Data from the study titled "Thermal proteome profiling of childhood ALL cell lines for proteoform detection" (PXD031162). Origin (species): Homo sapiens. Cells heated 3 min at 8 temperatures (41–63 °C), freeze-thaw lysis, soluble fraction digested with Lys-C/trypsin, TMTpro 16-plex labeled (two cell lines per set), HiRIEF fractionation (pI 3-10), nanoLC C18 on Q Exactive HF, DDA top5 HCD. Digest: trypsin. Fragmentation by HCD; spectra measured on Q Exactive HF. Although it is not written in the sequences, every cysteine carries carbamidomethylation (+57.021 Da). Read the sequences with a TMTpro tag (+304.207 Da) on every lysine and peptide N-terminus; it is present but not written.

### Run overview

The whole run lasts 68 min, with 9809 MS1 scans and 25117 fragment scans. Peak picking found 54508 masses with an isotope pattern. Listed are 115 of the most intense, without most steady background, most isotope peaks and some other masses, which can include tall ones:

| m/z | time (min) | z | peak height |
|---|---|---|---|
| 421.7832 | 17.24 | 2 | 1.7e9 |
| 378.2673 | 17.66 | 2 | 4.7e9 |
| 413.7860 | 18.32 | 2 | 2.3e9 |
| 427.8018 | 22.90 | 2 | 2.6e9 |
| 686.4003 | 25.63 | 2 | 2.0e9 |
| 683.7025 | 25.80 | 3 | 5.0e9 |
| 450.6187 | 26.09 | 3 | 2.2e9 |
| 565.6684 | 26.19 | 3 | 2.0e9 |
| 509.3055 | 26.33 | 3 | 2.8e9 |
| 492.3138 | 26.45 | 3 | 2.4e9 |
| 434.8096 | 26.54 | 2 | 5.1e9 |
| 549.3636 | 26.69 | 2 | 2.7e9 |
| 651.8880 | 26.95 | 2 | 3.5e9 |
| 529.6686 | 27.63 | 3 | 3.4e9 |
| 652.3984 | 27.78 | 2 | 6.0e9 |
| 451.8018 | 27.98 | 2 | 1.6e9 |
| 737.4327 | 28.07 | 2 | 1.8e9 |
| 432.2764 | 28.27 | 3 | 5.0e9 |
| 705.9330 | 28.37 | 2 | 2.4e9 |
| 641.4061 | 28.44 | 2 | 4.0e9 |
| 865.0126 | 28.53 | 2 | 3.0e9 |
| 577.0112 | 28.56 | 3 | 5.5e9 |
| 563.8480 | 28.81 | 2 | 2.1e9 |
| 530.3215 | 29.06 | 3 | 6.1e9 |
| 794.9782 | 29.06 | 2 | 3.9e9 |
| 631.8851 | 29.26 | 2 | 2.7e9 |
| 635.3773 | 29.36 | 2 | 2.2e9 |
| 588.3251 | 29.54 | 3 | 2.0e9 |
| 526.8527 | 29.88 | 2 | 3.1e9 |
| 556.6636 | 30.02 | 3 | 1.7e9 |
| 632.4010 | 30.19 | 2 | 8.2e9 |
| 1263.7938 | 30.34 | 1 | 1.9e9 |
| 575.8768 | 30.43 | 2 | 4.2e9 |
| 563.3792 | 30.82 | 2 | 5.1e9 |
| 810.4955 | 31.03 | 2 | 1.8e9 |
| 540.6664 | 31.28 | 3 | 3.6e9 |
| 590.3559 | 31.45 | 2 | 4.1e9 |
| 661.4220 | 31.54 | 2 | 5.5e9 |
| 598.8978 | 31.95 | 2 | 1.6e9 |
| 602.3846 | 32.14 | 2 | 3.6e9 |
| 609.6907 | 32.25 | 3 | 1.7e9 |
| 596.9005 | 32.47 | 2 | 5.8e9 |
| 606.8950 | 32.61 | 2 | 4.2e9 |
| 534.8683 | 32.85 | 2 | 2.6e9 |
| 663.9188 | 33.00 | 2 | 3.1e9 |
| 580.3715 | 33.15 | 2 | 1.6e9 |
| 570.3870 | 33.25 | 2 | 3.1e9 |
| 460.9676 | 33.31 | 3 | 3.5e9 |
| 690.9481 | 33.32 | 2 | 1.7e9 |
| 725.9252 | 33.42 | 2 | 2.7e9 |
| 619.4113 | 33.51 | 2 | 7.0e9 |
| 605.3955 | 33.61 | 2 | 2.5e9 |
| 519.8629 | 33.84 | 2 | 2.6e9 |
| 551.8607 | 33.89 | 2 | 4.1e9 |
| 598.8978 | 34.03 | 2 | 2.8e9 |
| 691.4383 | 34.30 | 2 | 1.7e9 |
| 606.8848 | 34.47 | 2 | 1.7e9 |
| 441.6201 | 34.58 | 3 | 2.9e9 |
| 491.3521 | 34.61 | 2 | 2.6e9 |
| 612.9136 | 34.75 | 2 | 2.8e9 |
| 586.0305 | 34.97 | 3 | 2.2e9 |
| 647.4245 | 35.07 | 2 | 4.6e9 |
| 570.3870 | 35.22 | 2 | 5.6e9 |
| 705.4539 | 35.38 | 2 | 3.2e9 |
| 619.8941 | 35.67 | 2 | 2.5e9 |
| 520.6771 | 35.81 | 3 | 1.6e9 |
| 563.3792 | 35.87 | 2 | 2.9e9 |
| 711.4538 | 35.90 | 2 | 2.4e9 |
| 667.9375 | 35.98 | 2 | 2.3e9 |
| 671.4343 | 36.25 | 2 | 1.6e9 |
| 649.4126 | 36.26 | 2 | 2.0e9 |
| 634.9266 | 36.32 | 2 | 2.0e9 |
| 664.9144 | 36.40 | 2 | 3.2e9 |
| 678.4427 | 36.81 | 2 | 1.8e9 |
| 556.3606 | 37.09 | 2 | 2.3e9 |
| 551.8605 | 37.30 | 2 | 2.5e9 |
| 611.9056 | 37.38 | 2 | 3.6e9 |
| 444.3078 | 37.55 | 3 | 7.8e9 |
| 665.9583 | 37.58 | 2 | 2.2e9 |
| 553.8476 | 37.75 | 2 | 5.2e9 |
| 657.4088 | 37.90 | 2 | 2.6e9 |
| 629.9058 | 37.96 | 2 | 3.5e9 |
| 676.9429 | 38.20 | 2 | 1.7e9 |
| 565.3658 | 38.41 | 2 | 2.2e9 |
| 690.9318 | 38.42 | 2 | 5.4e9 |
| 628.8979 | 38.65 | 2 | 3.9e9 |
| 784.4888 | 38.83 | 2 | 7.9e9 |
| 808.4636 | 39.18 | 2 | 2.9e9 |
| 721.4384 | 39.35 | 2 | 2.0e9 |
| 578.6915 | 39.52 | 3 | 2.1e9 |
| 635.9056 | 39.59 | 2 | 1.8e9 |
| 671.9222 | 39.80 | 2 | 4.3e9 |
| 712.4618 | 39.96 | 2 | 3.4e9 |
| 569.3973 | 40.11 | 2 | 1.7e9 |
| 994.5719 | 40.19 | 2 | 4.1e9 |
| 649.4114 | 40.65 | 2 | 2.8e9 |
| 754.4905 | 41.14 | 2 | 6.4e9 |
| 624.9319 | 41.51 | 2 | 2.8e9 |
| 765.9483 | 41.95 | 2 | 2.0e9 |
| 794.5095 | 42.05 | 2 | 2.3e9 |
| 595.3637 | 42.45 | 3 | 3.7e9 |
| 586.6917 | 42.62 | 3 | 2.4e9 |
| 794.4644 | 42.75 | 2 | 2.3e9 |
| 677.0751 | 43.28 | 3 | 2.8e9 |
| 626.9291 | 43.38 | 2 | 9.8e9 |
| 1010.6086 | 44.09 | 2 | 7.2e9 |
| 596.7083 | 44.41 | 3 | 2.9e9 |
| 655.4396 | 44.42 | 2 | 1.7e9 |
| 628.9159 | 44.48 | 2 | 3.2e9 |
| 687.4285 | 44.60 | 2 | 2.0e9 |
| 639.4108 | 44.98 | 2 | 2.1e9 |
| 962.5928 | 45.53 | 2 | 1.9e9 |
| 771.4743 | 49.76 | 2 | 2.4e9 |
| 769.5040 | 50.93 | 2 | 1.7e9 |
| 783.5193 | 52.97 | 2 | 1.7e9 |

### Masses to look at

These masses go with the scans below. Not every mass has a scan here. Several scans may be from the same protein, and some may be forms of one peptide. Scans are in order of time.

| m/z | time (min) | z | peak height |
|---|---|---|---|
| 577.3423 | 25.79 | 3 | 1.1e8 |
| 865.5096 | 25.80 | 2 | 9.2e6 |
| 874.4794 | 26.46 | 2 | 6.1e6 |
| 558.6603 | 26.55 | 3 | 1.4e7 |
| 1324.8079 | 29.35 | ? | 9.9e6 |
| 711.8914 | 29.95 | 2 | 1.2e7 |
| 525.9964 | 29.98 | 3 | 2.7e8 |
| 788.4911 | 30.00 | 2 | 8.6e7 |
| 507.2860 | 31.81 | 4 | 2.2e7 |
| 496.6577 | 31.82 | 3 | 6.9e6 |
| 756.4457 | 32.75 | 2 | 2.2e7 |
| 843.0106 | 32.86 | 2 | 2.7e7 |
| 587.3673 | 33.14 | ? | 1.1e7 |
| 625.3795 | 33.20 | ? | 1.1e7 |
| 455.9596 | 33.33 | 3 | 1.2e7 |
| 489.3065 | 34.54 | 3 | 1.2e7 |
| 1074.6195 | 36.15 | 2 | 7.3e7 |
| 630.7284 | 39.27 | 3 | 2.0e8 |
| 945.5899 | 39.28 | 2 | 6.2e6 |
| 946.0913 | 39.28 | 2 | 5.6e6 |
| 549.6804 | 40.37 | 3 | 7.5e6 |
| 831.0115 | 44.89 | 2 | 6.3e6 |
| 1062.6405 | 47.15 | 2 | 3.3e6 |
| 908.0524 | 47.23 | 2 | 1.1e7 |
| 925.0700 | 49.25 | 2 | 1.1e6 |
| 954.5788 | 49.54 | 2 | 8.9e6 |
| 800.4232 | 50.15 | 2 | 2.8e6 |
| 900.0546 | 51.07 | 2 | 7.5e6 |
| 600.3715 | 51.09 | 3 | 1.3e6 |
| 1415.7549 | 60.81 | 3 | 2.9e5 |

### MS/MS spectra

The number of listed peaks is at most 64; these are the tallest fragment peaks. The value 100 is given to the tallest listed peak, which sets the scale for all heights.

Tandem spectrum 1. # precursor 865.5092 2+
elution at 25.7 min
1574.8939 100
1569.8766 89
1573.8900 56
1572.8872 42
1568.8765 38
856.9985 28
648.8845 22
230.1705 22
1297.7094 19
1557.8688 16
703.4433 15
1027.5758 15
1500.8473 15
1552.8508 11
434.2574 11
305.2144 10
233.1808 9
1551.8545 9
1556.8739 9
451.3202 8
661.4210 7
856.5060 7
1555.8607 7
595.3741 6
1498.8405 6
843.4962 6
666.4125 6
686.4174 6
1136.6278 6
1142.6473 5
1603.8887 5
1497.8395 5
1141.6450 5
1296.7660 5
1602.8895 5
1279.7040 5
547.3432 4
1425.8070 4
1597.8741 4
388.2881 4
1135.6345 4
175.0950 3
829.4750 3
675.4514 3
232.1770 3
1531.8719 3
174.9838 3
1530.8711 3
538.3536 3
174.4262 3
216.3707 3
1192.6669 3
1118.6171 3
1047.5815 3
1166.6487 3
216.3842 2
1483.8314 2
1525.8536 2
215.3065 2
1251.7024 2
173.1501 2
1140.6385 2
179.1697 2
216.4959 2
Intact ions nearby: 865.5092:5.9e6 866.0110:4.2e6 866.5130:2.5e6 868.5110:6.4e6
Peak labels:
* 451.3202 = y(1)
* 538.3536 = y(2)
* 595.3741 = y(3)
* 666.4125 = y(4)
* 829.4750 = y(5)
* 1027.5758 = y(7)
* 1296.7660 = y(9)
* 648.8845 = y(9)++
* 434.2574 = b(1)
* 547.3432 = b(2)
* 703.4433 = b(3)
* 1135.6345 = b(7)
* 1192.6669 = b(8)
* 1279.7040 = b(9)
* 1166.6487 = y(8)-NH3
* 686.4174 = b(3)-NH3
* 1047.5815 = b(6)-NH3
* 1118.6171 = b(7)-NH3
* 675.4514 = a(3)
* 1251.7024 = a(9)
* 856.5060 = precursor-H2O++
* 856.9985 = precursor-NH3++
* 305.2144 = intact tag
Shortlist:
  EIRPTYAGSK 99%
Protein: Cyclin-dependent kinase 2-associated protein 1 (CDK2AP1, O14519) (or a close relative)

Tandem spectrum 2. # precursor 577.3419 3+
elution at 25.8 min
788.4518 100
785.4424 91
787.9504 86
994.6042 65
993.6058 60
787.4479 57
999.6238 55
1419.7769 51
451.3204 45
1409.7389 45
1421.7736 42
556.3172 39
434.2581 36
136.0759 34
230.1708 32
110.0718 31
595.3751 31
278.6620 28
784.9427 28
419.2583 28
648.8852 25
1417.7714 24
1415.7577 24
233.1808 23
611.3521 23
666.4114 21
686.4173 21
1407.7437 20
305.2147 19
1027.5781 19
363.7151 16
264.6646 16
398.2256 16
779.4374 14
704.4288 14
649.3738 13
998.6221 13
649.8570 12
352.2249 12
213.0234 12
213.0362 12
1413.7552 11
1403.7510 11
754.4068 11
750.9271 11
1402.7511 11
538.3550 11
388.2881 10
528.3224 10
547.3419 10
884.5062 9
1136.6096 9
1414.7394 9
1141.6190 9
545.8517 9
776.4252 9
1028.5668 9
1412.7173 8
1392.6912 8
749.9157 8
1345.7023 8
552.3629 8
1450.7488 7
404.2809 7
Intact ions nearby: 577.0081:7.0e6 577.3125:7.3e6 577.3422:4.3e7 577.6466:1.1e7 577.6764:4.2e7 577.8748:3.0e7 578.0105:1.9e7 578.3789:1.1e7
Same neutral mass as scan 1, at another charge and at about the same time. Shared peaks include scan 1's b(1), b(2), y(1), y(2), y(3), y(4), y(7) and y(9)++.
Peak labels:
* 451.3204 = y(1)
* 538.3550 = y(2)
* 595.3751 = y(3)
* 666.4114 = y(4)
* 1027.5781 = y(7)
* 648.8852 = y(9)++
* 434.2581 = b(1)
* 547.3419 = b(2)
* 352.2249 = b(3)++
* 686.4173 = b(3)-NH3
* 136.0759 = imm. Y
* 305.2147 = intact tag
Shortlist:
  EIRPTYAGSK 99%
Protein: Cyclin-dependent kinase 2-associated protein 1 (CDK2AP1, O14519) (or a close relative)

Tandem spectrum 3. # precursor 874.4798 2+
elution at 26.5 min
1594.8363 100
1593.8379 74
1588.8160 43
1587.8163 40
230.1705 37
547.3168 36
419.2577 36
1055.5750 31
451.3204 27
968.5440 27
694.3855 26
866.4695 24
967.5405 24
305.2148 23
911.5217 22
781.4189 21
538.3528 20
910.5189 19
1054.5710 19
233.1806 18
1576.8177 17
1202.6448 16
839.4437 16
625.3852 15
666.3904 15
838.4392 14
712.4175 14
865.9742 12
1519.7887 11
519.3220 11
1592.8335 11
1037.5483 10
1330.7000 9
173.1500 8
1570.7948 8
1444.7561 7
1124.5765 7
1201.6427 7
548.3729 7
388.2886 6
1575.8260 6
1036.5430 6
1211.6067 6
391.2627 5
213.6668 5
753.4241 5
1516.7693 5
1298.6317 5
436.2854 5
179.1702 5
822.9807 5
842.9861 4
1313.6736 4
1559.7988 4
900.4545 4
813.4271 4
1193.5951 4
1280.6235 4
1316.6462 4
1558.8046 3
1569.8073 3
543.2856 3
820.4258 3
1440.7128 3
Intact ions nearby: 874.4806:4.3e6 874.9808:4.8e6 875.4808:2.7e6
Peak labels:
* 451.3204 = y(1)
* 538.3528 = y(2)
* 625.3852 = y(3)
* 712.4175 = y(4)
* 910.5189 = y(6)
* 967.5405 = y(7)
* 1054.5710 = y(8)
* 1201.6427 = y(9)
* 419.2577 = b(1)
* 547.3168 = b(2)
* 694.3855 = b(3)
* 781.4189 = b(4)
* 838.4392 = b(5)
* 1036.5430 = b(7)
* 1037.5483 = y(8)-NH3
* 820.4258 = b(5)-H2O
* 391.2627 = a(1)
* 519.3220 = a(2)
* 666.3904 = a(3)
* 753.4241 = a(4)
* 305.2148 = intact tag
* 911.5217 = y(6) isotope
* 968.5440 = y(7) isotope
Shortlist:
  NQFSGPTSSSK 99%
Protein: 1-phosphatidylinositol 4,5-bisphosphate phosphodiesterase beta-2 (PLCB2, Q00722)

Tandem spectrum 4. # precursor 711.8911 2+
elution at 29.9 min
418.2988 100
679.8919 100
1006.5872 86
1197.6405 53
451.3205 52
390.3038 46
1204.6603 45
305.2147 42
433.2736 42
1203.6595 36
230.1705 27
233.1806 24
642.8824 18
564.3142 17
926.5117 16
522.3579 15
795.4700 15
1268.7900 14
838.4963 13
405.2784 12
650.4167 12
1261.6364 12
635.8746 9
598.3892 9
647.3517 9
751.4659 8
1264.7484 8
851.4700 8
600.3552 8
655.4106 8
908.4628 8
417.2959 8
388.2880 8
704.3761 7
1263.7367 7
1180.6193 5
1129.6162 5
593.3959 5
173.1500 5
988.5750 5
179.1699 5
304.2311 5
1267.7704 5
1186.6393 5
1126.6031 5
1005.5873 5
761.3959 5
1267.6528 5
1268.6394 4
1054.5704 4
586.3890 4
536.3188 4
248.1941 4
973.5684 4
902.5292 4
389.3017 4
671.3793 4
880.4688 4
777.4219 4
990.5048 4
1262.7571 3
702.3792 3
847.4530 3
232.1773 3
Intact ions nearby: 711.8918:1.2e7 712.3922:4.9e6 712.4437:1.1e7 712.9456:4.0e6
Peak labels:
* 451.3205 = y(1)
* 598.3892 = y(2)
* 655.4106 = y(3)
* 990.5048 = y(6)
* 433.2736 = b(1)
* 564.3142 = b(2)
* 795.4700 = y(5)-CH4SO
* 926.5117 = y(6)-CH4SO
* 647.3517 = b(3)-CH4SO
* 704.3761 = b(4)-CH4SO
* 761.3959 = b(5)-CH4SO
* 908.4628 = b(6)-CH4SO
* 405.2784 = a(1)
* 536.3188 = a(2)
* 679.8919 = precursor-CH4SO++
* 305.2147 = intact tag
Shortlist:
  QMM(ox)GGFK 90%
Protein: Protein kinase C and casein kinase substrate in neurons protein 2 (PACSIN2, Q9UNF0)

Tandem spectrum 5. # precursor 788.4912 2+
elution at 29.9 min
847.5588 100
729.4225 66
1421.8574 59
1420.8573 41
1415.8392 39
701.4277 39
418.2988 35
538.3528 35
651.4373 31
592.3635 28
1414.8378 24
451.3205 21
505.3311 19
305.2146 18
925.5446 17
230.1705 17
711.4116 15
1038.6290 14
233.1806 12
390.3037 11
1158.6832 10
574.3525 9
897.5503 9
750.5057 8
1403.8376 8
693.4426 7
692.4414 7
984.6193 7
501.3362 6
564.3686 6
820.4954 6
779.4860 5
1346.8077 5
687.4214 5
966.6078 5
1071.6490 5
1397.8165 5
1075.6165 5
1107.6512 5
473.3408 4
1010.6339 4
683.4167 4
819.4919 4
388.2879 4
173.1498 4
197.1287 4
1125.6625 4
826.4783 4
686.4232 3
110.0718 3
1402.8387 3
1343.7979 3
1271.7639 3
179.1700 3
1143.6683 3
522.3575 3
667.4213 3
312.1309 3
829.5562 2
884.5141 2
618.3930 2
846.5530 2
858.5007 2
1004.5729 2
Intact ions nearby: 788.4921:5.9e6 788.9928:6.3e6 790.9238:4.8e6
Peak labels:
* 451.3205 = y(1)
* 538.3528 = y(2)
* 651.4373 = y(3)
* 750.5057 = y(4)
* 847.5588 = y(5)
* 984.6193 = y(6)
* 1071.6490 = y(7)
* 1158.6832 = y(8)
* 418.2988 = b(1)
* 505.3311 = b(2)
* 592.3635 = b(3)
* 729.4225 = b(4)
* 826.4783 = b(5)
* 925.5446 = b(6)
* 1038.6290 = b(7)
* 1125.6625 = b(8)
* 829.5562 = y(5)-H2O
* 966.6078 = y(6)-H2O
* 574.3525 = b(3)-H2O
* 711.4116 = b(4)-H2O
* 1107.6512 = b(8)-H2O
* 390.3037 = a(1)
* 564.3686 = a(3)
* 701.4277 = a(4)
* 897.5503 = a(6)
* 1010.6339 = a(7)
* 779.4860 = precursor-H2O++
* 197.1287 = PV internal
* 312.1309 = SSH internal
* 110.0718 = imm. H
* 305.2146 = intact tag
Shortlist:
  LSSHPVLSK 99%
Protein: Sorting nexin-5 (SNX5, Q9Y5X3)

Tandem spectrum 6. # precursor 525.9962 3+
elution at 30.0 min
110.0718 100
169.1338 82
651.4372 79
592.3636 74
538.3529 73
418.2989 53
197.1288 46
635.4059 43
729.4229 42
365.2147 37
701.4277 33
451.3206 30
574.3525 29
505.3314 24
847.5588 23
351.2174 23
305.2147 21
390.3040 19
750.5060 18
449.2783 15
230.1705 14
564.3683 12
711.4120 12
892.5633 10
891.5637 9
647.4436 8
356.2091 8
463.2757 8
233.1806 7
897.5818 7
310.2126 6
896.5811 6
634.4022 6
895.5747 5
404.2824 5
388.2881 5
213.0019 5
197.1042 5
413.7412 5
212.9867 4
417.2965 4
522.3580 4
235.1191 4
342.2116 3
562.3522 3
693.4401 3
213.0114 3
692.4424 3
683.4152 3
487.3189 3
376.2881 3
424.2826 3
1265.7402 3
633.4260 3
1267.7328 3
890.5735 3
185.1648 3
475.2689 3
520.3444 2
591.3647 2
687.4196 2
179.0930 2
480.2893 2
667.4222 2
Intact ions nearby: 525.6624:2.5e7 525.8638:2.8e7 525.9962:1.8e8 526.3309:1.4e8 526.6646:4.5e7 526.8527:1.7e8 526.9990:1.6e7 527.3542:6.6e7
Same neutral mass as scan 5, at another charge and at about the same time. Recurring here: scan 5's b(2), b(3), b(4), y(1), y(2), y(3), y(4) and y(5).
Peak labels:
* 451.3206 = y(1)
* 538.3529 = y(2)
* 651.4372 = y(3)
* 750.5060 = y(4)
* 847.5588 = y(5)
* 424.2826 = y(5)++
* 418.2989 = b(1)
* 505.3314 = b(2)
* 592.3636 = b(3)
* 729.4229 = b(4)
* 365.2147 = b(4)++
* 413.7412 = b(5)++
* 463.2757 = b(6)++
* 520.3444 = y(2)-H2O
* 633.4260 = y(3)-H2O
* 487.3189 = b(2)-H2O
* 574.3525 = b(3)-H2O
* 711.4120 = b(4)-H2O
* 356.2091 = b(4)-H2O++
* 390.3040 = a(1)
* 564.3683 = a(3)
* 701.4277 = a(4)
* 169.1338 = PV-CO internal
* 197.1288 = PV internal
* 235.1191 = HP internal
* 310.2126 = PVL internal
* 110.0718 = imm. H
* 305.2147 = intact tag
Shortlist:
  LSSHPVLSK 99%
Protein: Sorting nexin-5 (SNX5, Q9Y5X3)

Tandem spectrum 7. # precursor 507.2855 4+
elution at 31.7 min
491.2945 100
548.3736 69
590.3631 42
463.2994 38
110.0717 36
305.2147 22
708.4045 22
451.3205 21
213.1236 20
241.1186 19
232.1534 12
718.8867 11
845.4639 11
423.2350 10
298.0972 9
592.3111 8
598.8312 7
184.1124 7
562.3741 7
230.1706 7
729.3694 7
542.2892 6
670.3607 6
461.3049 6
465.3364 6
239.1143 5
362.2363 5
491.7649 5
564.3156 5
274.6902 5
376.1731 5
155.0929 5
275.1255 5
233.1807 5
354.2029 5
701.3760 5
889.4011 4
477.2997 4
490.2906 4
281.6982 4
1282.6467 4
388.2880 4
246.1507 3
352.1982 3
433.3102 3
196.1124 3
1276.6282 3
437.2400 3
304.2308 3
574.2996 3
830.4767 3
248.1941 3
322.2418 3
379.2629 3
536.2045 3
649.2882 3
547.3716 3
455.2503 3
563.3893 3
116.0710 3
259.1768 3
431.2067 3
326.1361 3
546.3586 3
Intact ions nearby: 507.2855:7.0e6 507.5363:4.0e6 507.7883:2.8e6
Peak labels:
* 451.3205 = y(1)
* 548.3736 = y(2)
* 274.6902 = y(2)++
* 708.4045 = y(3)
* 845.4639 = y(4)
* 423.2350 = y(4)++
* 491.7649 = y(5)++
* 542.2892 = y(6)++
* 598.8312 = y(7)++
* 670.3607 = y(8)++
* 718.8867 = y(9)++
* 491.2945 = b(1)
* 590.3631 = b(2)
* 830.4767 = b(4)
* 433.3102 = y(1)-H2O
* 463.2994 = a(1)
* 213.1236 = PE(me)-CO internal
* 239.1143 = TH internal
* 241.1186 = PE(me) internal
* 275.1255 = HH internal
* 298.0972 = HC internal
* 352.1982 = ITH internal
* 354.2029 = PE(me)I internal
* 376.1731 = THH internal
* 455.2503 = PE(me)IT internal
* 536.2045 = THHC internal
* 592.3111 = PE(me)ITH internal
* 729.3694 = PE(me)ITHH internal
* 110.0717 = imm. H
* 305.2147 = intact tag
Shortlist:
  WVPE(me)ITHHCPK 90%
Protein: Cell division control protein 42 homolog (CDC42, P60953)

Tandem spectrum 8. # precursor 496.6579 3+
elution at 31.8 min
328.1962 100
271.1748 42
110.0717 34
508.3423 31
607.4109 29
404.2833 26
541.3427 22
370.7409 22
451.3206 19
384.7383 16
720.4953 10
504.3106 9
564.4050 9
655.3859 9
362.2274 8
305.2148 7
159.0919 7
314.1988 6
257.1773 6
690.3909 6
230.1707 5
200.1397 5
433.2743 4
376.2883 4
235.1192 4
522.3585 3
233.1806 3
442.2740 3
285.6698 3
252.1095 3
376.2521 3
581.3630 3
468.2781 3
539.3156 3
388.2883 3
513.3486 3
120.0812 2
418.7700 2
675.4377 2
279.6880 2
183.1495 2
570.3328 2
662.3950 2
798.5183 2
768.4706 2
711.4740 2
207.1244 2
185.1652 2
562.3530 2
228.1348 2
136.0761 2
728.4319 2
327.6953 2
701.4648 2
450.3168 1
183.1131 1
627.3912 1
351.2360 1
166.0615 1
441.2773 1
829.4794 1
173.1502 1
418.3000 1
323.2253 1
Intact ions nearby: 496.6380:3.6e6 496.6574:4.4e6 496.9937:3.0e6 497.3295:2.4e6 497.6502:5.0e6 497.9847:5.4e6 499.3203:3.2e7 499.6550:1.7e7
Peak labels:
* 451.3206 = y(1)
* 508.3423 = y(2)
* 607.4109 = y(3)
* 720.4953 = y(4)
* 404.2833 = b(1)
* 541.3427 = b(2)
* 271.1748 = b(2)++
* 655.3859 = b(3)
* 328.1962 = b(3)++
* 768.4706 = b(4)
* 384.7383 = b(4)++
* 441.2773 = b(5)++
* 376.2883 = a(1)
* 513.3486 = a(2)
* 627.3912 = a(3)
* 200.1397 = NI-CO internal
* 228.1348 = NI internal
* 252.1095 = HN internal
* 110.0717 = imm. H
* 305.2148 = intact tag
Shortlist:
  VHNIIVGK 99%
Protein: Oxysterol-binding protein 1 (OSBP, P22059) (or a close relative)

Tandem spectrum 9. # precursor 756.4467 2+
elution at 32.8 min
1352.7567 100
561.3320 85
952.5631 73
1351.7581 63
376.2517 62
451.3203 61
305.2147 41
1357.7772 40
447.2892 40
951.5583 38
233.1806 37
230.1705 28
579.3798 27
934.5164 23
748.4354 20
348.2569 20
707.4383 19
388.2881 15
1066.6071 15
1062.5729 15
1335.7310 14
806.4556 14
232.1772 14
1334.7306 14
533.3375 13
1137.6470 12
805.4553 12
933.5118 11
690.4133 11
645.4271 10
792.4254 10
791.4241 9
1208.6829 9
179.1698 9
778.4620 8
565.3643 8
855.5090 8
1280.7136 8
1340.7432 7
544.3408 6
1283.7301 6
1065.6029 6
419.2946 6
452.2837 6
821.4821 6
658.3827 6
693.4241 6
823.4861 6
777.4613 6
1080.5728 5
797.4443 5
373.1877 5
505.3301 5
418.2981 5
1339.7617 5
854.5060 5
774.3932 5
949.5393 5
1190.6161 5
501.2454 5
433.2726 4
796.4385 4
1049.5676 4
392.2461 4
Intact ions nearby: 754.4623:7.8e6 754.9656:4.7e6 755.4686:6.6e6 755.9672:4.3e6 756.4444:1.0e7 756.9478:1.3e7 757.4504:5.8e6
Peak labels:
* 451.3203 = y(1)
* 579.3798 = y(2)
* 707.4383 = y(3)
* 854.5060 = y(4)
* 951.5583 = y(5)
* 1065.6029 = y(6)
* 376.2517 = b(1)
* 447.2892 = b(2)
* 561.3320 = b(3)
* 658.3827 = b(4)
* 805.4553 = b(5)
* 933.5118 = b(6)
* 690.4133 = y(3)-NH3
* 348.2569 = a(1)
* 419.2946 = a(2)
* 533.3375 = a(3)
* 777.4613 = a(5)
* 373.1877 = PFQ internal
* 501.2454 = PFQQ internal
* 305.2147 = intact tag
Shortlist:
  AANPFQQK 99%
Protein: Protein tweety homolog 3 (TTYH3, Q9C0H2)

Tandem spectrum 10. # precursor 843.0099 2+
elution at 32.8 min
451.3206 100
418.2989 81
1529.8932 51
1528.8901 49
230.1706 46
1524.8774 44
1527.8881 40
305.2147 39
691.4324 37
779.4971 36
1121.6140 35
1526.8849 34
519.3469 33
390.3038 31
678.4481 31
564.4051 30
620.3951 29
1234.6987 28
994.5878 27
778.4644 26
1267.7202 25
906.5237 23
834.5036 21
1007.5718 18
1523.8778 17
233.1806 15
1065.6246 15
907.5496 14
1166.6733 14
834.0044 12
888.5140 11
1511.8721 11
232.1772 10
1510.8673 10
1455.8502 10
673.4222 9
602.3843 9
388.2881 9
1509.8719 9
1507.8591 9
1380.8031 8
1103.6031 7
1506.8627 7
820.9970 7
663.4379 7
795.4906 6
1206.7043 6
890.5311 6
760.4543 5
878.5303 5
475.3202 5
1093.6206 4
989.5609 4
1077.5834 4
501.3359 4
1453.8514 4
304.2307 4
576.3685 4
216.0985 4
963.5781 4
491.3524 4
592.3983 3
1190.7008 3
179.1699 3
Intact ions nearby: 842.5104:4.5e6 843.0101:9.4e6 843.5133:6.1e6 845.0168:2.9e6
Peak labels:
* 451.3206 = y(1)
* 564.4051 = y(2)
* 678.4481 = y(3)
* 779.4971 = y(4)
* 907.5496 = y(5)
* 994.5878 = y(6)
* 1065.6246 = y(7)
* 1166.6733 = y(8)
* 1267.7202 = y(9)
* 418.2989 = b(1)
* 519.3469 = b(2)
* 620.3951 = b(3)
* 691.4324 = b(4)
* 778.4644 = b(5)
* 906.5237 = b(6)
* 1007.5718 = b(7)
* 1121.6140 = b(8)
* 1234.6987 = b(9)
* 890.5311 = y(5)-NH3
* 501.3359 = b(2)-H2O
* 602.3843 = b(3)-H2O
* 673.4222 = b(4)-H2O
* 760.4543 = b(5)-H2O
* 888.5140 = b(6)-H2O
* 989.5609 = b(7)-H2O
* 1103.6031 = b(8)-H2O
* 390.3038 = a(1)
* 491.3524 = a(2)
* 592.3983 = a(3)
* 663.4379 = a(4)
* 878.5303 = a(6)
* 1093.6206 = a(8)
* 1206.7043 = a(9)
* 834.0044 = precursor-H2O++
* 834.5036 = precursor-NH3++
* 216.0985 = SQ internal
* 305.2147 = intact tag
Shortlist:
  LTTASQTNIK 99%
Protein: U3 small nucleolar RNA-associated protein NOL7 (NOL7, Q9UMY1)

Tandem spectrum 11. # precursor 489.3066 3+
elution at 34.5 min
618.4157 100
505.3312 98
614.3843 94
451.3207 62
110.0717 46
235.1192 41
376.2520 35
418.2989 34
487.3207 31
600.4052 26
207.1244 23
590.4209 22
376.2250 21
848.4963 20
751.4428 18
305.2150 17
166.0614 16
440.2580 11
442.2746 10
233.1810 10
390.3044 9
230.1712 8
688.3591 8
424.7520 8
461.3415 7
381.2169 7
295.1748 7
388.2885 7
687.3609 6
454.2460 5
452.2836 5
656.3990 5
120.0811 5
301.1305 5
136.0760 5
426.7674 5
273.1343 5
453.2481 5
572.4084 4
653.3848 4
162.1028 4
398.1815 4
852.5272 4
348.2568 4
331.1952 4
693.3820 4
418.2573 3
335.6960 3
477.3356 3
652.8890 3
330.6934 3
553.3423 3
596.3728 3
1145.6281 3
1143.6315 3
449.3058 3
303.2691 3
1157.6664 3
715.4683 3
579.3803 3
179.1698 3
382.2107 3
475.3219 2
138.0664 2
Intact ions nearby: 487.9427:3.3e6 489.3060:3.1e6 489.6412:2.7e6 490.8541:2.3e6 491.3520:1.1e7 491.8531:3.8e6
Peak labels:
* 451.3207 = y(1)
* 614.3843 = y(2)
* 751.4428 = y(3)
* 376.2250 = y(3)++
* 848.4963 = y(4)
* 424.7520 = y(4)++
* 418.2989 = b(1)
* 505.3312 = b(2)
* 618.4157 = b(3)
* 715.4683 = b(4)
* 852.5272 = b(5)
* 426.7674 = b(5)++
* 596.3728 = y(2)-H2O
* 487.3207 = b(2)-H2O
* 600.4052 = b(3)-H2O
* 390.3044 = a(1)
* 477.3356 = a(2)
* 590.4209 = a(3)
* 207.1244 = PH-CO internal
* 235.1192 = PH internal
* 273.1343 = HY-CO internal
* 301.1305 = HY internal
* 398.1815 = PHY internal
* 110.0717 = imm. H
* 136.0760 = imm. Y
* 305.2150 = intact tag
Shortlist:
  ISIPHYK 99%
Protein: La-related protein 7 (LARP7, Q4G0J3)

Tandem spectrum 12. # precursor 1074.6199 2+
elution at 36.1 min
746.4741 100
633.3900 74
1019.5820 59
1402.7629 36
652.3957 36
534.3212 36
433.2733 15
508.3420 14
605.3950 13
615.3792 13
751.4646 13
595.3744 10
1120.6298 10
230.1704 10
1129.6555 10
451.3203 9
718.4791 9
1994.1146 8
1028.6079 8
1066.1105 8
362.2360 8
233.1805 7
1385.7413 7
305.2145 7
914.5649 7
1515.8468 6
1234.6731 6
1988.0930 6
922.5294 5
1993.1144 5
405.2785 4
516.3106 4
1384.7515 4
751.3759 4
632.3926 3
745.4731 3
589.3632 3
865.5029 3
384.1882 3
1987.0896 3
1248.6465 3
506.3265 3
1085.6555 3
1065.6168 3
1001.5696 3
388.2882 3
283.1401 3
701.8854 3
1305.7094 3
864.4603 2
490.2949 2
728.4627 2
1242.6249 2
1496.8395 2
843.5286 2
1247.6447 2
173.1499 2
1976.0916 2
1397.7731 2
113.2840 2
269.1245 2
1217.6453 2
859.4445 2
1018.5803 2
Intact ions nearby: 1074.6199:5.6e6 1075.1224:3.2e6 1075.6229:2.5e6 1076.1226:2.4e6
Peak labels:
* 451.3203 = y(1)
* 508.3420 = y(2)
* 595.3744 = y(3)
* 652.3957 = y(4)
* 751.4646 = y(5)
* 865.5029 = y(6)
* 922.5294 = y(7)
* 1019.5820 = y(8)
* 1120.6298 = y(9)
* 1234.6731 = y(10)
* 1305.7094 = y(11)
* 1402.7629 = y(12)
* 701.8854 = y(12)++
* 1515.8468 = y(13)
* 362.2360 = b(1)
* 433.2733 = b(2)
* 534.3212 = b(3)
* 633.3900 = b(4)
* 746.4741 = b(5)
* 843.5286 = b(6)
* 914.5649 = b(7)
* 1028.6079 = b(8)
* 1129.6555 = b(9)
* 1397.7731 = b(12)
* 1496.8395 = b(13)
* 1001.5696 = y(8)-H2O
* 1217.6453 = y(10)-NH3
* 1384.7515 = y(12)-H2O
* 1385.7413 = y(12)-NH3
* 516.3106 = b(3)-H2O
* 615.3792 = b(4)-H2O
* 728.4627 = b(5)-H2O
* 405.2785 = a(2)
* 506.3265 = a(3)
* 605.3950 = a(4)
* 718.4791 = a(5)
* 1065.6168 = precursor-H2O++
* 1066.1105 = precursor-NH3++
* 269.1245 = PGN internal
* 283.1401 = PAN internal
* 384.1882 = PANT internal
* 305.2145 = intact tag
Shortlist:
  GATVLPANTPGNVGSGK 99%
Protein: Oxysterol-binding protein 1 (OSBP, P22059)

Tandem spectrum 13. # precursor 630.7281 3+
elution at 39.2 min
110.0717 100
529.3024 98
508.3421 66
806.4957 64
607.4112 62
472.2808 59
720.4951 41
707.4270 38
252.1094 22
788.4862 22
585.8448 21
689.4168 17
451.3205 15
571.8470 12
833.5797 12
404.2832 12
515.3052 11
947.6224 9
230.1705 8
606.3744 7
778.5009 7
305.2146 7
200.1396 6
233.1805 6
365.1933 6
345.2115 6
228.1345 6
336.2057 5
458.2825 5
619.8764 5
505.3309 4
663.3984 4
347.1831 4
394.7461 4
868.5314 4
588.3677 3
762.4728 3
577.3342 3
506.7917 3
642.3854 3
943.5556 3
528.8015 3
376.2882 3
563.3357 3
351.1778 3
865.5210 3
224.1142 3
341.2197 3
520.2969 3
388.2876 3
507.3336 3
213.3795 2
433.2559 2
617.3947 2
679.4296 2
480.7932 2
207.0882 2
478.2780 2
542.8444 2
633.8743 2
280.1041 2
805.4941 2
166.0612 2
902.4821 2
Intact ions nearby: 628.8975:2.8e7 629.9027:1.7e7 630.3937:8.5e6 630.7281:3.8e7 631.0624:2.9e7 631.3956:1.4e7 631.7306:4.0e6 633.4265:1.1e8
Against scan 8, this peptide measures about 402.21 Da heavier. Shared peaks include that scan's b(1), y(1), y(2), y(3) and y(4). Moved by the same mass, divided by the ion's charge: that scan's b(2) to 943.5556 (b(6) here), b(2)++ to 472.2808 (b(6)++ here), b(3)++ to 529.3024 (b(7)++ here), b(4)++ to 585.8448 (b(8)++ here), b(5)++ to 642.3854 (b(9)++ here).
Peak labels:
* 451.3205 = y(1)
* 508.3421 = y(2)
* 607.4112 = y(3)
* 720.4951 = y(4)
* 833.5797 = y(5)
* 947.6224 = y(6)
* 542.8444 = y(7)++
* 404.2832 = b(1)
* 505.3309 = b(2)
* 606.3744 = b(3)
* 707.4270 = b(4)
* 806.4957 = b(5)
* 943.5556 = b(6)
* 472.2808 = b(6)++
* 529.3024 = b(7)++
* 585.8448 = b(8)++
* 642.3854 = b(9)++
* 588.3677 = b(3)-H2O
* 689.4168 = b(4)-H2O
* 788.4862 = b(5)-H2O
* 520.2969 = b(7)-H2O++
* 577.3342 = b(8)-NH3++
* 633.8743 = b(9)-NH3++
* 376.2882 = a(1)
* 679.4296 = a(4)
* 778.5009 = a(5)
* 200.1396 = NI-CO internal
* 224.1142 = HN-CO internal
* 228.1345 = NI internal
* 252.1094 = HN internal
* 341.2197 = NII internal
* 351.1778 = VHN internal
* 365.1933 = HNI internal
* 478.2780 = HNII internal
* 110.0717 = imm. H
* 305.2146 = intact tag
Shortlist:
  VTTTVHNIIVGK 99%
Protein: Oxysterol-binding protein 1 (OSBP, P22059)

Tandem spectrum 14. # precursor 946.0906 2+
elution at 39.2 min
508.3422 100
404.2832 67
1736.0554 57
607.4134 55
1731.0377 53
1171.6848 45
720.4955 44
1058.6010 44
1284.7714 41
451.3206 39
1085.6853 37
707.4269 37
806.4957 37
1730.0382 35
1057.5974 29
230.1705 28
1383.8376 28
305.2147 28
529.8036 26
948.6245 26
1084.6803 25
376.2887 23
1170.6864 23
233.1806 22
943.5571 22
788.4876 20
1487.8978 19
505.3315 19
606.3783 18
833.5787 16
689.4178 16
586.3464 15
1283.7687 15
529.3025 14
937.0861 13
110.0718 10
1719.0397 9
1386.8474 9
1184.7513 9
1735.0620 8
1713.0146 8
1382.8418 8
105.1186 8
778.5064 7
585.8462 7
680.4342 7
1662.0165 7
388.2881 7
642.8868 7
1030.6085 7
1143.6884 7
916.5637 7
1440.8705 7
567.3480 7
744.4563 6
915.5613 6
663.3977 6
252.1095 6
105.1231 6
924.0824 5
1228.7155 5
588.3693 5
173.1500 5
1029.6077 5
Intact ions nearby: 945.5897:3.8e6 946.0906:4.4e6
Peak labels:
* 451.3206 = y(1)
* 508.3422 = y(2)
* 607.4134 = y(3)
* 720.4955 = y(4)
* 833.5787 = y(5)
* 1084.6803 = y(7)
* 404.2832 = b(1)
* 505.3315 = b(2)
* 606.3783 = b(3)
* 707.4269 = b(4)
* 806.4957 = b(5)
* 943.5571 = b(6)
* 1057.5974 = b(7)
* 529.3025 = b(7)++
* 1170.6864 = b(8)
* 585.8462 = b(8)++
* 1283.7687 = b(9)
* 1382.8418 = b(10)
* 588.3693 = b(3)-H2O
* 689.4178 = b(4)-H2O
* 788.4876 = b(5)-H2O
* 376.2887 = a(1)
* 915.5613 = a(6)
* 1029.6077 = a(7)
* 252.1095 = HN internal
* 110.0718 = imm. H
* 305.2147 = intact tag
* 529.8036 = b(7)++ isotope
* 586.3464 = b(8)++ isotope
* 916.5637 = a(6) isotope
* 1030.6085 = a(7) isotope
* 1058.6010 = b(7) isotope
* 1085.6853 = y(7) isotope
* 1171.6848 = b(8) isotope
* 1284.7714 = b(9) isotope
* 1383.8376 = b(10) isotope
Shortlist:
  VTTTVHNIIVGK at M+1 99%
Protein: Oxysterol-binding protein 1 (OSBP, P22059)

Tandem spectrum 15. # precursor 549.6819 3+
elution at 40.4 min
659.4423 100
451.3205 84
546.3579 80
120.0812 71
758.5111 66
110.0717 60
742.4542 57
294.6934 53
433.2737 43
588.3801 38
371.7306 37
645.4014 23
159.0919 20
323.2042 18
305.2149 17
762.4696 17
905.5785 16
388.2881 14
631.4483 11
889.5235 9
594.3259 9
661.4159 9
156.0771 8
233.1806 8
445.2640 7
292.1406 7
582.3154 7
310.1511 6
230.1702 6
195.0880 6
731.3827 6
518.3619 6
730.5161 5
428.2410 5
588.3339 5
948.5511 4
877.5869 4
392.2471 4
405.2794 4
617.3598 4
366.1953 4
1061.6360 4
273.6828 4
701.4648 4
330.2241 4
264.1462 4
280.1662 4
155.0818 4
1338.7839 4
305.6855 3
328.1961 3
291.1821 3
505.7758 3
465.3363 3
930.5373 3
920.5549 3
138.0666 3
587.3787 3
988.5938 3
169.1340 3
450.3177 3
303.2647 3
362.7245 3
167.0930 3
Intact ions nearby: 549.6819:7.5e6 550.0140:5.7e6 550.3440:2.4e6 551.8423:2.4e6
Peak labels:
* 451.3205 = y(1)
* 588.3801 = y(2)
* 294.6934 = y(2)++
* 645.4014 = y(3)
* 323.2042 = y(3)++
* 742.4542 = y(4)
* 371.7306 = y(4)++
* 889.5235 = y(5)
* 445.2640 = y(5)++
* 988.5938 = y(6)
* 433.2737 = b(1)
* 546.3579 = b(2)
* 659.4423 = b(3)
* 758.5111 = b(4)
* 905.5785 = b(5)
* 405.2794 = a(1)
* 518.3619 = a(2)
* 631.4483 = a(3)
* 730.5161 = a(4)
* 877.5869 = a(5)
* 155.0818 = PG internal
* 167.0930 = GH-CO internal
* 195.0880 = GH internal
* 292.1406 = PGH internal
* 110.0717 = imm. H
* 120.0812 = imm. F
* 305.2149 = intact tag
Shortlist:
  QLLVFPGHK 99%
Protein: WD repeat domain phosphoinositide-interacting protein 4 (WDR45, Q9Y484)

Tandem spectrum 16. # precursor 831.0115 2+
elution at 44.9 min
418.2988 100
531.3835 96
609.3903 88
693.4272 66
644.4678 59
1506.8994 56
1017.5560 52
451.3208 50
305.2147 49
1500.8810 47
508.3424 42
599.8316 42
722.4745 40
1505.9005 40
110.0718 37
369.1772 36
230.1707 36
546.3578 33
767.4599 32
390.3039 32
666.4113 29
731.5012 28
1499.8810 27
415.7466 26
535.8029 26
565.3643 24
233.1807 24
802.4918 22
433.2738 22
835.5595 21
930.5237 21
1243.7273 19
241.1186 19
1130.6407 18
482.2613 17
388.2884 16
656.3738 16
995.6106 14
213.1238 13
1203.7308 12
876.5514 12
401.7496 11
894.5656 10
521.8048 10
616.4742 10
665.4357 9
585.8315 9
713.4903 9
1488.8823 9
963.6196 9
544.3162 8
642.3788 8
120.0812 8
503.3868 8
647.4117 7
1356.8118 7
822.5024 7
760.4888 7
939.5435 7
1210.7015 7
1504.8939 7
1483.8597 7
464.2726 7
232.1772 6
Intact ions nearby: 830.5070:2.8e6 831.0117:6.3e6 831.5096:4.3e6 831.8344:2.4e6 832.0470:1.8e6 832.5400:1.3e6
Peak labels:
* 451.3208 = y(1)
* 565.3643 = y(2)
* 666.4113 = y(3)
* 767.4599 = y(4)
* 930.5237 = y(5)
* 1017.5560 = y(6)
* 1130.6407 = y(7)
* 1243.7273 = y(8)
* 418.2988 = b(1)
* 531.3835 = b(2)
* 644.4678 = b(3)
* 731.5012 = b(4)
* 894.5656 = b(5)
* 995.6106 = b(6)
* 1210.7015 = b(8)
* 713.4903 = b(4)-H2O
* 876.5514 = b(5)-H2O
* 390.3039 = a(1)
* 503.3868 = a(2)
* 616.4742 = a(3)
* 822.5024 = precursor-NH3++
* 305.2147 = intact tag
Shortlist:
  LLISYTTNK 99%
Protein: Cell division control protein 42 homolog (CDC42, P60953)

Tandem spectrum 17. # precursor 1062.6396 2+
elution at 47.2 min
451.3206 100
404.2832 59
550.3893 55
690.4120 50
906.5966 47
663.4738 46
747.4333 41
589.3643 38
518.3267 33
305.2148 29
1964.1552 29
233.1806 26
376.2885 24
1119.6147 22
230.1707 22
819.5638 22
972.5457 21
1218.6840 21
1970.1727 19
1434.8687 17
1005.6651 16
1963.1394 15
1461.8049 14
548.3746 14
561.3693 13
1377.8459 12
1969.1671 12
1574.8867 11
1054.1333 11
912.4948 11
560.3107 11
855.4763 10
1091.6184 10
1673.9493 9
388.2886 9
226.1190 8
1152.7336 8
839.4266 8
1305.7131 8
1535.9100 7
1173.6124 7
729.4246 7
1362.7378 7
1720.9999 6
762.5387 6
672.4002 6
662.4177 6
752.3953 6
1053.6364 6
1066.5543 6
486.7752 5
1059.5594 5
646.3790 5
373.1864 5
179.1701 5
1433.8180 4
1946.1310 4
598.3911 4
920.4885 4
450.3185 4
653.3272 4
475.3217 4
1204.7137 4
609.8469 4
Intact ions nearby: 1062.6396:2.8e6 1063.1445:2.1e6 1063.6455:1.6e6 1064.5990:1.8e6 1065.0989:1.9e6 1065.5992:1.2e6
Peak labels:
* 451.3206 = y(1)
* 550.3893 = y(2)
* 663.4738 = y(3)
* 762.5387 = y(4)
* 819.5638 = y(5)
* 906.5966 = y(6)
* 1005.6651 = y(7)
* 1152.7336 = y(8)
* 1377.8459 = y(10)
* 1434.8687 = y(11)
* 1535.9100 = y(12)
* 1720.9999 = y(14)
* 404.2832 = b(1)
* 518.3267 = b(2)
* 589.3643 = b(3)
* 690.4120 = b(4)
* 747.4333 = b(5)
* 972.5457 = b(7)
* 1119.6147 = b(8)
* 1218.6840 = b(9)
* 1305.7131 = b(10)
* 1362.7378 = b(11)
* 1461.8049 = b(12)
* 1574.8867 = b(13)
* 1673.9493 = b(14)
* 672.4002 = b(4)-H2O
* 729.4246 = b(5)-H2O
* 376.2885 = a(1)
* 561.3693 = a(3)
* 662.4177 = a(4)
* 1091.6184 = a(8)
* 1433.8180 = a(12)
* 1053.6364 = precursor-H2O++
* 1054.1333 = precursor-NH3++
* 226.1190 = PQ internal
* 373.1864 = PQF internal
* 305.2148 = intact tag
Shortlist:
  VNATGPQFVSGVIVK 99%
Protein: La-related protein 7 (LARP7, Q4G0J3)

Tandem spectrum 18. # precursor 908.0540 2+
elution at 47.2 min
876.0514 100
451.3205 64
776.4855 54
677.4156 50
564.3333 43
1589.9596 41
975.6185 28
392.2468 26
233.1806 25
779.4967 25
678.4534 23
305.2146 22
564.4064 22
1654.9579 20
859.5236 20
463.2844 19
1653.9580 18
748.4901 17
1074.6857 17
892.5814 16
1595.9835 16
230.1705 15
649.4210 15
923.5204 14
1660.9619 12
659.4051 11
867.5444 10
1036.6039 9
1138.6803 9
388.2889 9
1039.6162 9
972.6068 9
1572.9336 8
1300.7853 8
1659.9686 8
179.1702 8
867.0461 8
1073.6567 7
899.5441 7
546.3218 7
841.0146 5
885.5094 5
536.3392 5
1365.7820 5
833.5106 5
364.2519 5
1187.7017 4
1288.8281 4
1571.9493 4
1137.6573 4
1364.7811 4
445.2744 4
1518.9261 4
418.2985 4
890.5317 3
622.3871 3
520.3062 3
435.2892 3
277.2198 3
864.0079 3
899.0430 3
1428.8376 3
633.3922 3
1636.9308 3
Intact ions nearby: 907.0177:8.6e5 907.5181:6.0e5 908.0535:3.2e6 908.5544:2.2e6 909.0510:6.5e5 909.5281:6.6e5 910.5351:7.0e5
Peak labels:
* 451.3205 = y(1)
* 564.4064 = y(2)
* 678.4534 = y(3)
* 779.4967 = y(4)
* 892.5814 = y(5)
* 1039.6162 = y(6)
* 520.3062 = y(6)++
* 1138.6803 = y(7)
* 392.2468 = b(1)
* 463.2844 = b(2)
* 564.3333 = b(3)
* 677.4156 = b(4)
* 776.4855 = b(5)
* 923.5204 = b(6)
* 1036.6039 = b(7)
* 1137.6573 = b(8)
* 1364.7811 = b(10)
* 975.6185 = y(6)-CH4SO
* 1074.6857 = y(7)-CH4SO
* 445.2744 = b(2)-H2O
* 546.3218 = b(3)-H2O
* 659.4051 = b(4)-H2O
* 859.5236 = b(6)-CH4SO
* 972.6068 = b(7)-CH4SO
* 1073.6567 = b(8)-CH4SO
* 1187.7017 = b(9)-CH4SO
* 1300.7853 = b(10)-CH4SO
* 364.2519 = a(1)
* 435.2892 = a(2)
* 536.3392 = a(3)
* 649.4210 = a(4)
* 748.4901 = a(5)
* 876.0514 = precursor-CH4SO++
* 899.0430 = precursor-H2O++
* 899.5441 = precursor-NH3++
* 305.2146 = intact tag
* 1365.7820 = b(10) isotope
Shortlist:
  SATIVM(ox)LTNLK 99%
Protein: Receptor-type tyrosine-protein phosphatase epsilon (PTPRE, P23469)

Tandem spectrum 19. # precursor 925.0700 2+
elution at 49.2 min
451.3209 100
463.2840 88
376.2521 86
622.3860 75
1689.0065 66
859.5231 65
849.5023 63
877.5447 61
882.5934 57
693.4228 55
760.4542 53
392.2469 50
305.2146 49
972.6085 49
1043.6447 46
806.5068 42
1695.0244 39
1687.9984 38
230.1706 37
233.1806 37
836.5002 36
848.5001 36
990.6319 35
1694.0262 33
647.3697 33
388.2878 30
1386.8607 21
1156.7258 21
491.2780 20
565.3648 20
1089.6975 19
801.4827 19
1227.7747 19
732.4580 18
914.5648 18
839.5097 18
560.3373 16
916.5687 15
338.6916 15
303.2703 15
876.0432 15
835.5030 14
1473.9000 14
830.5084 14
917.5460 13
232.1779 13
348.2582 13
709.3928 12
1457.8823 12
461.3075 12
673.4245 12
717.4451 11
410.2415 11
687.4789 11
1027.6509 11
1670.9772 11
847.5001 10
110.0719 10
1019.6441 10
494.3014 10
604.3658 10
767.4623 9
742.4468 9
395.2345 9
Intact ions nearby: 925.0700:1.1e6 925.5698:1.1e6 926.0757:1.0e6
Peak labels:
* 451.3209 = y(1)
* 565.3648 = y(2)
* 622.3860 = y(3)
* 693.4228 = y(4)
* 806.5068 = y(5)
* 877.5447 = y(6)
* 990.6319 = y(7)
* 1089.6975 = y(8)
* 1386.8607 = y(11)
* 1473.9000 = y(12)
* 376.2521 = b(1)
* 463.2840 = b(2)
* 560.3373 = b(3)
* 647.3697 = b(4)
* 760.4542 = b(5)
* 859.5231 = b(6)
* 972.6085 = b(7)
* 1043.6447 = b(8)
* 1156.7258 = b(9)
* 1227.7747 = b(10)
* 742.4468 = b(5)-H2O
* 348.2582 = a(1)
* 732.4580 = a(5)
* 916.5687 = precursor-NH3++
* 305.2146 = intact tag
Shortlist:
  ASPSIVIALAGNK 90%
Protein: Ras-related protein Rab-5B (RAB5B, P61020)

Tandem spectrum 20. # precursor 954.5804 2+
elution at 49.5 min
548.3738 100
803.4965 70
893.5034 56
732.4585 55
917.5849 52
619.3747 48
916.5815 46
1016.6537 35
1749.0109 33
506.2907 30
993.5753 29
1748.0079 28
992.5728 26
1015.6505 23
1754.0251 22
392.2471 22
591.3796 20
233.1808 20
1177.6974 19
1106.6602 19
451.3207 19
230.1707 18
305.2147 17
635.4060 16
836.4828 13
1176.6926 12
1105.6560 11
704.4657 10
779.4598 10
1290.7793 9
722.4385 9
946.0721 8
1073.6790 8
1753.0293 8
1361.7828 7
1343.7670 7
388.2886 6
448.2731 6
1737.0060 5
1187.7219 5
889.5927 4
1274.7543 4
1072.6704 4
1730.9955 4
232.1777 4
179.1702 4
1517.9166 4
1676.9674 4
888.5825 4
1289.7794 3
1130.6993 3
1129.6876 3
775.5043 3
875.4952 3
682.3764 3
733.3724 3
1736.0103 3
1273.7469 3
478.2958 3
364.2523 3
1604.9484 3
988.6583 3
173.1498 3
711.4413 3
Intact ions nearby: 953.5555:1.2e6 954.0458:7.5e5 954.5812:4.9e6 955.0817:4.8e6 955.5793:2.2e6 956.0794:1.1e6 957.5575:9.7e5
Peak labels:
* 451.3207 = y(1)
* 548.3738 = y(2)
* 635.4060 = y(3)
* 722.4385 = y(4)
* 779.4598 = y(5)
* 836.4828 = y(6)
* 893.5034 = y(7)
* 992.5728 = y(8)
* 1105.6560 = y(9)
* 1176.6926 = y(10)
* 1289.7794 = y(11)
* 392.2471 = b(1)
* 506.2907 = b(2)
* 619.3747 = b(3)
* 732.4585 = b(4)
* 803.4965 = b(5)
* 916.5815 = b(6)
* 1015.6505 = b(7)
* 1072.6704 = b(8)
* 1129.6876 = b(9)
* 1273.7469 = b(11)
* 875.4952 = y(7)-H2O
* 364.2523 = a(1)
* 478.2958 = a(2)
* 591.3796 = a(3)
* 704.4657 = a(4)
* 775.5043 = a(5)
* 888.5825 = a(6)
* 305.2147 = intact tag
* 917.5849 = b(6) isotope
* 993.5753 = y(8) isotope
* 1130.6993 = b(9) isotope
* 1274.7543 = b(11) isotope
Shortlist:
  SNLLALVGGGSSPK 99%
Protein: WD repeat domain phosphoinositide-interacting protein 4 (WDR45, Q9Y484)

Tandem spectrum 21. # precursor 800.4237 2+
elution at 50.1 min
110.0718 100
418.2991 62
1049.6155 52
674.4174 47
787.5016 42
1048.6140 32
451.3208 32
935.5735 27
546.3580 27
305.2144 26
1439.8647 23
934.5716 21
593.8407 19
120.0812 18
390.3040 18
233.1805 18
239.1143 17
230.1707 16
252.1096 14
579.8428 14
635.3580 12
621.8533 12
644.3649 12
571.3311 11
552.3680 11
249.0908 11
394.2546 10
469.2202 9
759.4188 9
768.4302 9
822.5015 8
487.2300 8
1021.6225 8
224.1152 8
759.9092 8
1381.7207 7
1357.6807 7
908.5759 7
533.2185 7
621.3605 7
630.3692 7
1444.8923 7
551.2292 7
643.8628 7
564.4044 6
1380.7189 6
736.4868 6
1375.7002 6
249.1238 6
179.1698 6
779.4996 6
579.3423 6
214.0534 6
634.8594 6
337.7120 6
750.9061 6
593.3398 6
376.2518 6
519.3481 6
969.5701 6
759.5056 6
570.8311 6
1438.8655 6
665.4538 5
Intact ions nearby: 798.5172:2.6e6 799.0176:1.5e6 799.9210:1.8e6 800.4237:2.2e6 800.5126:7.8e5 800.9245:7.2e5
Peak labels: none
Shortlist: no reliable match

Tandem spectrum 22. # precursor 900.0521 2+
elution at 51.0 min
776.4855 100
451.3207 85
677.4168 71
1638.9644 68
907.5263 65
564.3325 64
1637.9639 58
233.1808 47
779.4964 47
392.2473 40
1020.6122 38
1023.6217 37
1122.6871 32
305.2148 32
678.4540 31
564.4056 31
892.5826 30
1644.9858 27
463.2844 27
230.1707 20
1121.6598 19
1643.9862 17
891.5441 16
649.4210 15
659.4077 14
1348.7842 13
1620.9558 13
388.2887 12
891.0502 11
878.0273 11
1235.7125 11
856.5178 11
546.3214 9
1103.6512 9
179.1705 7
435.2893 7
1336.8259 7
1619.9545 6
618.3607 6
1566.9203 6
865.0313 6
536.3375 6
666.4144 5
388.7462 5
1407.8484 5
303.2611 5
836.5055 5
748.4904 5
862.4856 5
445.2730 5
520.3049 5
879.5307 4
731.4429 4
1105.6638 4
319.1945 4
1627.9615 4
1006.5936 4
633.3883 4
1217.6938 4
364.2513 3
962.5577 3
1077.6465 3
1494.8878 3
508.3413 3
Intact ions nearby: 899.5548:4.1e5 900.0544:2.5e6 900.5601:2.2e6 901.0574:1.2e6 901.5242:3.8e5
Relative to scan 18, the neutral mass is about 16.00 Da lighter. The peaks in common include that scan's b(3), b(4), b(5), y(1), y(2), y(3), y(4) and y(5). Moved by the same mass: scan 18's b(6) to 907.5263, b(7) to 1020.6122, b(8) to 1121.6598, b(10) to 1348.7842, y(6) to 1023.6217.
Peak labels:
* 451.3207 = y(1)
* 564.4056 = y(2)
* 678.4540 = y(3)
* 779.4964 = y(4)
* 892.5826 = y(5)
* 1023.6217 = y(6)
* 1122.6871 = y(7)
* 1336.8259 = y(9)
* 1407.8484 = y(10)
* 392.2473 = b(1)
* 463.2844 = b(2)
* 564.3325 = b(3)
* 677.4168 = b(4)
* 776.4855 = b(5)
* 907.5263 = b(6)
* 1020.6122 = b(7)
* 1121.6598 = b(8)
* 1235.7125 = b(9)
* 1348.7842 = b(10)
* 1006.5936 = y(6)-NH3
* 1105.6638 = y(7)-NH3
* 445.2730 = b(2)-H2O
* 546.3214 = b(3)-H2O
* 659.4077 = b(4)-H2O
* 1103.6512 = b(8)-H2O
* 1217.6938 = b(9)-H2O
* 364.2513 = a(1)
* 435.2893 = a(2)
* 536.3375 = a(3)
* 649.4210 = a(4)
* 748.4904 = a(5)
* 879.5307 = a(6)
* 891.0502 = precursor-H2O++
* 891.5441 = precursor-NH3++
* 305.2148 = intact tag
Shortlist:
  SATIVMLTNLK 99%
Protein: Receptor-type tyrosine-protein phosphatase epsilon (PTPRE, P23469)

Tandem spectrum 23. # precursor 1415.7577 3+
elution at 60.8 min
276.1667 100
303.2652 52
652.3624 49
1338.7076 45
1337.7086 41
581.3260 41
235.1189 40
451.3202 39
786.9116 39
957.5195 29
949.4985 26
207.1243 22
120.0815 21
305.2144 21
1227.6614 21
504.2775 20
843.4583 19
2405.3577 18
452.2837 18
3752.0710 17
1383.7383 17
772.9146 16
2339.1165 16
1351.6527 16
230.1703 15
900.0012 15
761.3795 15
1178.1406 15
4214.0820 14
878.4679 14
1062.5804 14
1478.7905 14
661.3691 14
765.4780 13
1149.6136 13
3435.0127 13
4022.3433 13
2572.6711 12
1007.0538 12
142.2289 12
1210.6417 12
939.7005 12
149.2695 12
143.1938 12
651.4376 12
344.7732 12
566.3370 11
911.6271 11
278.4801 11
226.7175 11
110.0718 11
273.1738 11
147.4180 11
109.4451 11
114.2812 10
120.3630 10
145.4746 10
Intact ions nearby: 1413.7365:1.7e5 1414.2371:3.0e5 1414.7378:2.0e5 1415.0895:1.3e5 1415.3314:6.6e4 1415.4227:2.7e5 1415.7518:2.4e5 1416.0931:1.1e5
Peak labels:
* 276.1667 = y(2)
* 504.2775 = y(4)
* 761.3795 = y(7)
* 452.2837 = b(1)
* 581.3260 = b(2)
* 652.3624 = b(3)
* 878.4679 = b(5)
* 949.4985 = b(6)
* 1062.5804 = b(7)
* 1338.7076 = b(9)
* 786.9116 = b(11)++
* 843.4583 = b(12)++
* 900.0012 = b(13)++
* 1383.7383 = b(23)++
* 207.1243 = PH-CO internal
* 235.1189 = PH internal
* 110.0718 = imm. H
* 120.0815 = imm. F
* 305.2144 = intact tag
Shortlist:
  FEAPEALFQ(deam)PHLINVEGVGVAELLFNTIQAADIDTR at M+2 80%
  FEAPEALFQPHLINVEGVGVAELLFNTIQAADIDTR at M+3 5%
The 1 Da shift has two readings: isotope or deamidation.
Protein: Actin-related protein 2 (ACTR2, P61160)

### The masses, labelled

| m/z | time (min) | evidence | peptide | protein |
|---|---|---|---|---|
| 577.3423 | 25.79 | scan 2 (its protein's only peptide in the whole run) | EIRPTYAGSK | CDK2AP1 (or a close relative) (rests on one peptide) |
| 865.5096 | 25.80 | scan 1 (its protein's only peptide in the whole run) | EIRPTYAGSK | CDK2AP1 (or a close relative) (rests on one peptide) |
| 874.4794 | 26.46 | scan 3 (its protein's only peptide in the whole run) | NQFSGPTSSSK | PLCB2 (rests on one peptide) |
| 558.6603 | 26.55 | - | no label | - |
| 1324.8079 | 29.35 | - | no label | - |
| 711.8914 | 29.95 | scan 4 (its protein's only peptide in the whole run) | QMM(ox)GGFK | PACSIN2 (rests on one peptide) |
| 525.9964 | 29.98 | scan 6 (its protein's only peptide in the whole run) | LSSHPVLSK | SNX5 (rests on one peptide) |
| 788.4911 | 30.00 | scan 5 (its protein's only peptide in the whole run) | LSSHPVLSK | SNX5 (rests on one peptide) |
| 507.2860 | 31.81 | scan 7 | WVPE(me)ITHHCPK | CDC42 |
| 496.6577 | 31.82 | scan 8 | VHNIIVGK | OSBP (or a close relative) |
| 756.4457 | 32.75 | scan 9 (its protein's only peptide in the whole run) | AANPFQQK | TTYH3 (rests on one peptide) |
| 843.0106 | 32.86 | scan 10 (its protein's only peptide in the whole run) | LTTASQTNIK | NOL7 (rests on one peptide) |
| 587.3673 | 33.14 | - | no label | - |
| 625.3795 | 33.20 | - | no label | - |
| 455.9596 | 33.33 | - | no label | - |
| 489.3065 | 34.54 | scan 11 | ISIPHYK | LARP7 |
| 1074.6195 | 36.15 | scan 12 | GATVLPANTPGNVGSGK | OSBP |
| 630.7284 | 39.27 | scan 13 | VTTTVHNIIVGK | OSBP |
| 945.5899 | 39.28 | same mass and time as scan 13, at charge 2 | VTTTVHNIIVGK | OSBP |
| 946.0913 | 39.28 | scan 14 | VTTTVHNIIVGK at M+1 | OSBP |
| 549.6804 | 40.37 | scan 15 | QLLVFPGHK | WDR45 |
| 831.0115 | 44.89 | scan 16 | LLISYTTNK | CDC42 |
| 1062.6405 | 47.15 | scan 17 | VNATGPQFVSGVIVK | LARP7 |
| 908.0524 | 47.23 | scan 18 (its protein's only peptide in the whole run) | SATIVM(ox)LTNLK | PTPRE (rests on one peptide) |
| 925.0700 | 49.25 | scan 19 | ASPSIVIALAGNK | RAB5B |
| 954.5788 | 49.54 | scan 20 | SNLLALVGGGSSPK | WDR45 |
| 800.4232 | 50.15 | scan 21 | no label | - |
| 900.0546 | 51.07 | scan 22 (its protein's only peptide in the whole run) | SATIVMLTNLK | PTPRE (rests on one peptide) |
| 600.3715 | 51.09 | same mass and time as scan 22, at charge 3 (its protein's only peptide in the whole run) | SATIVMLTNLK | PTPRE (rests on one peptide) |
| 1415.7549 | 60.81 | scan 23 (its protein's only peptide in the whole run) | FEAPEALFQ(deam)PHLINVEGVGVAELLFNTIQAADIDTR at M+2 (uncertain) | ACTR2 (rests on one peptide) |

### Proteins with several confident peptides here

- Scans 7 and 16: 2 peptides of Cell division control protein 42 homolog (CDC42, P60953). These scans cover residues 19-27 and 97-107 of its 191 residues.
- Scans 8, 12, 13 and 14: 3 peptides of Oxysterol-binding protein 1 (OSBP, P22059). These scans cover residues 324-340 and 578-589 of its 807 residues. 1 of the peptides could also come from a close relative.
- Scans 11 and 17: 2 peptides of La-related protein 7 (LARP7, Q4G0J3). These scans cover residues 154-160 and 444-458 of its 582 residues.
- Scans 15 and 20: 2 peptides of WD repeat domain phosphoinositide-interacting protein 4 (WDR45, Q9Y484). These scans cover residues 60-73 and 157-165 of its 360 residues.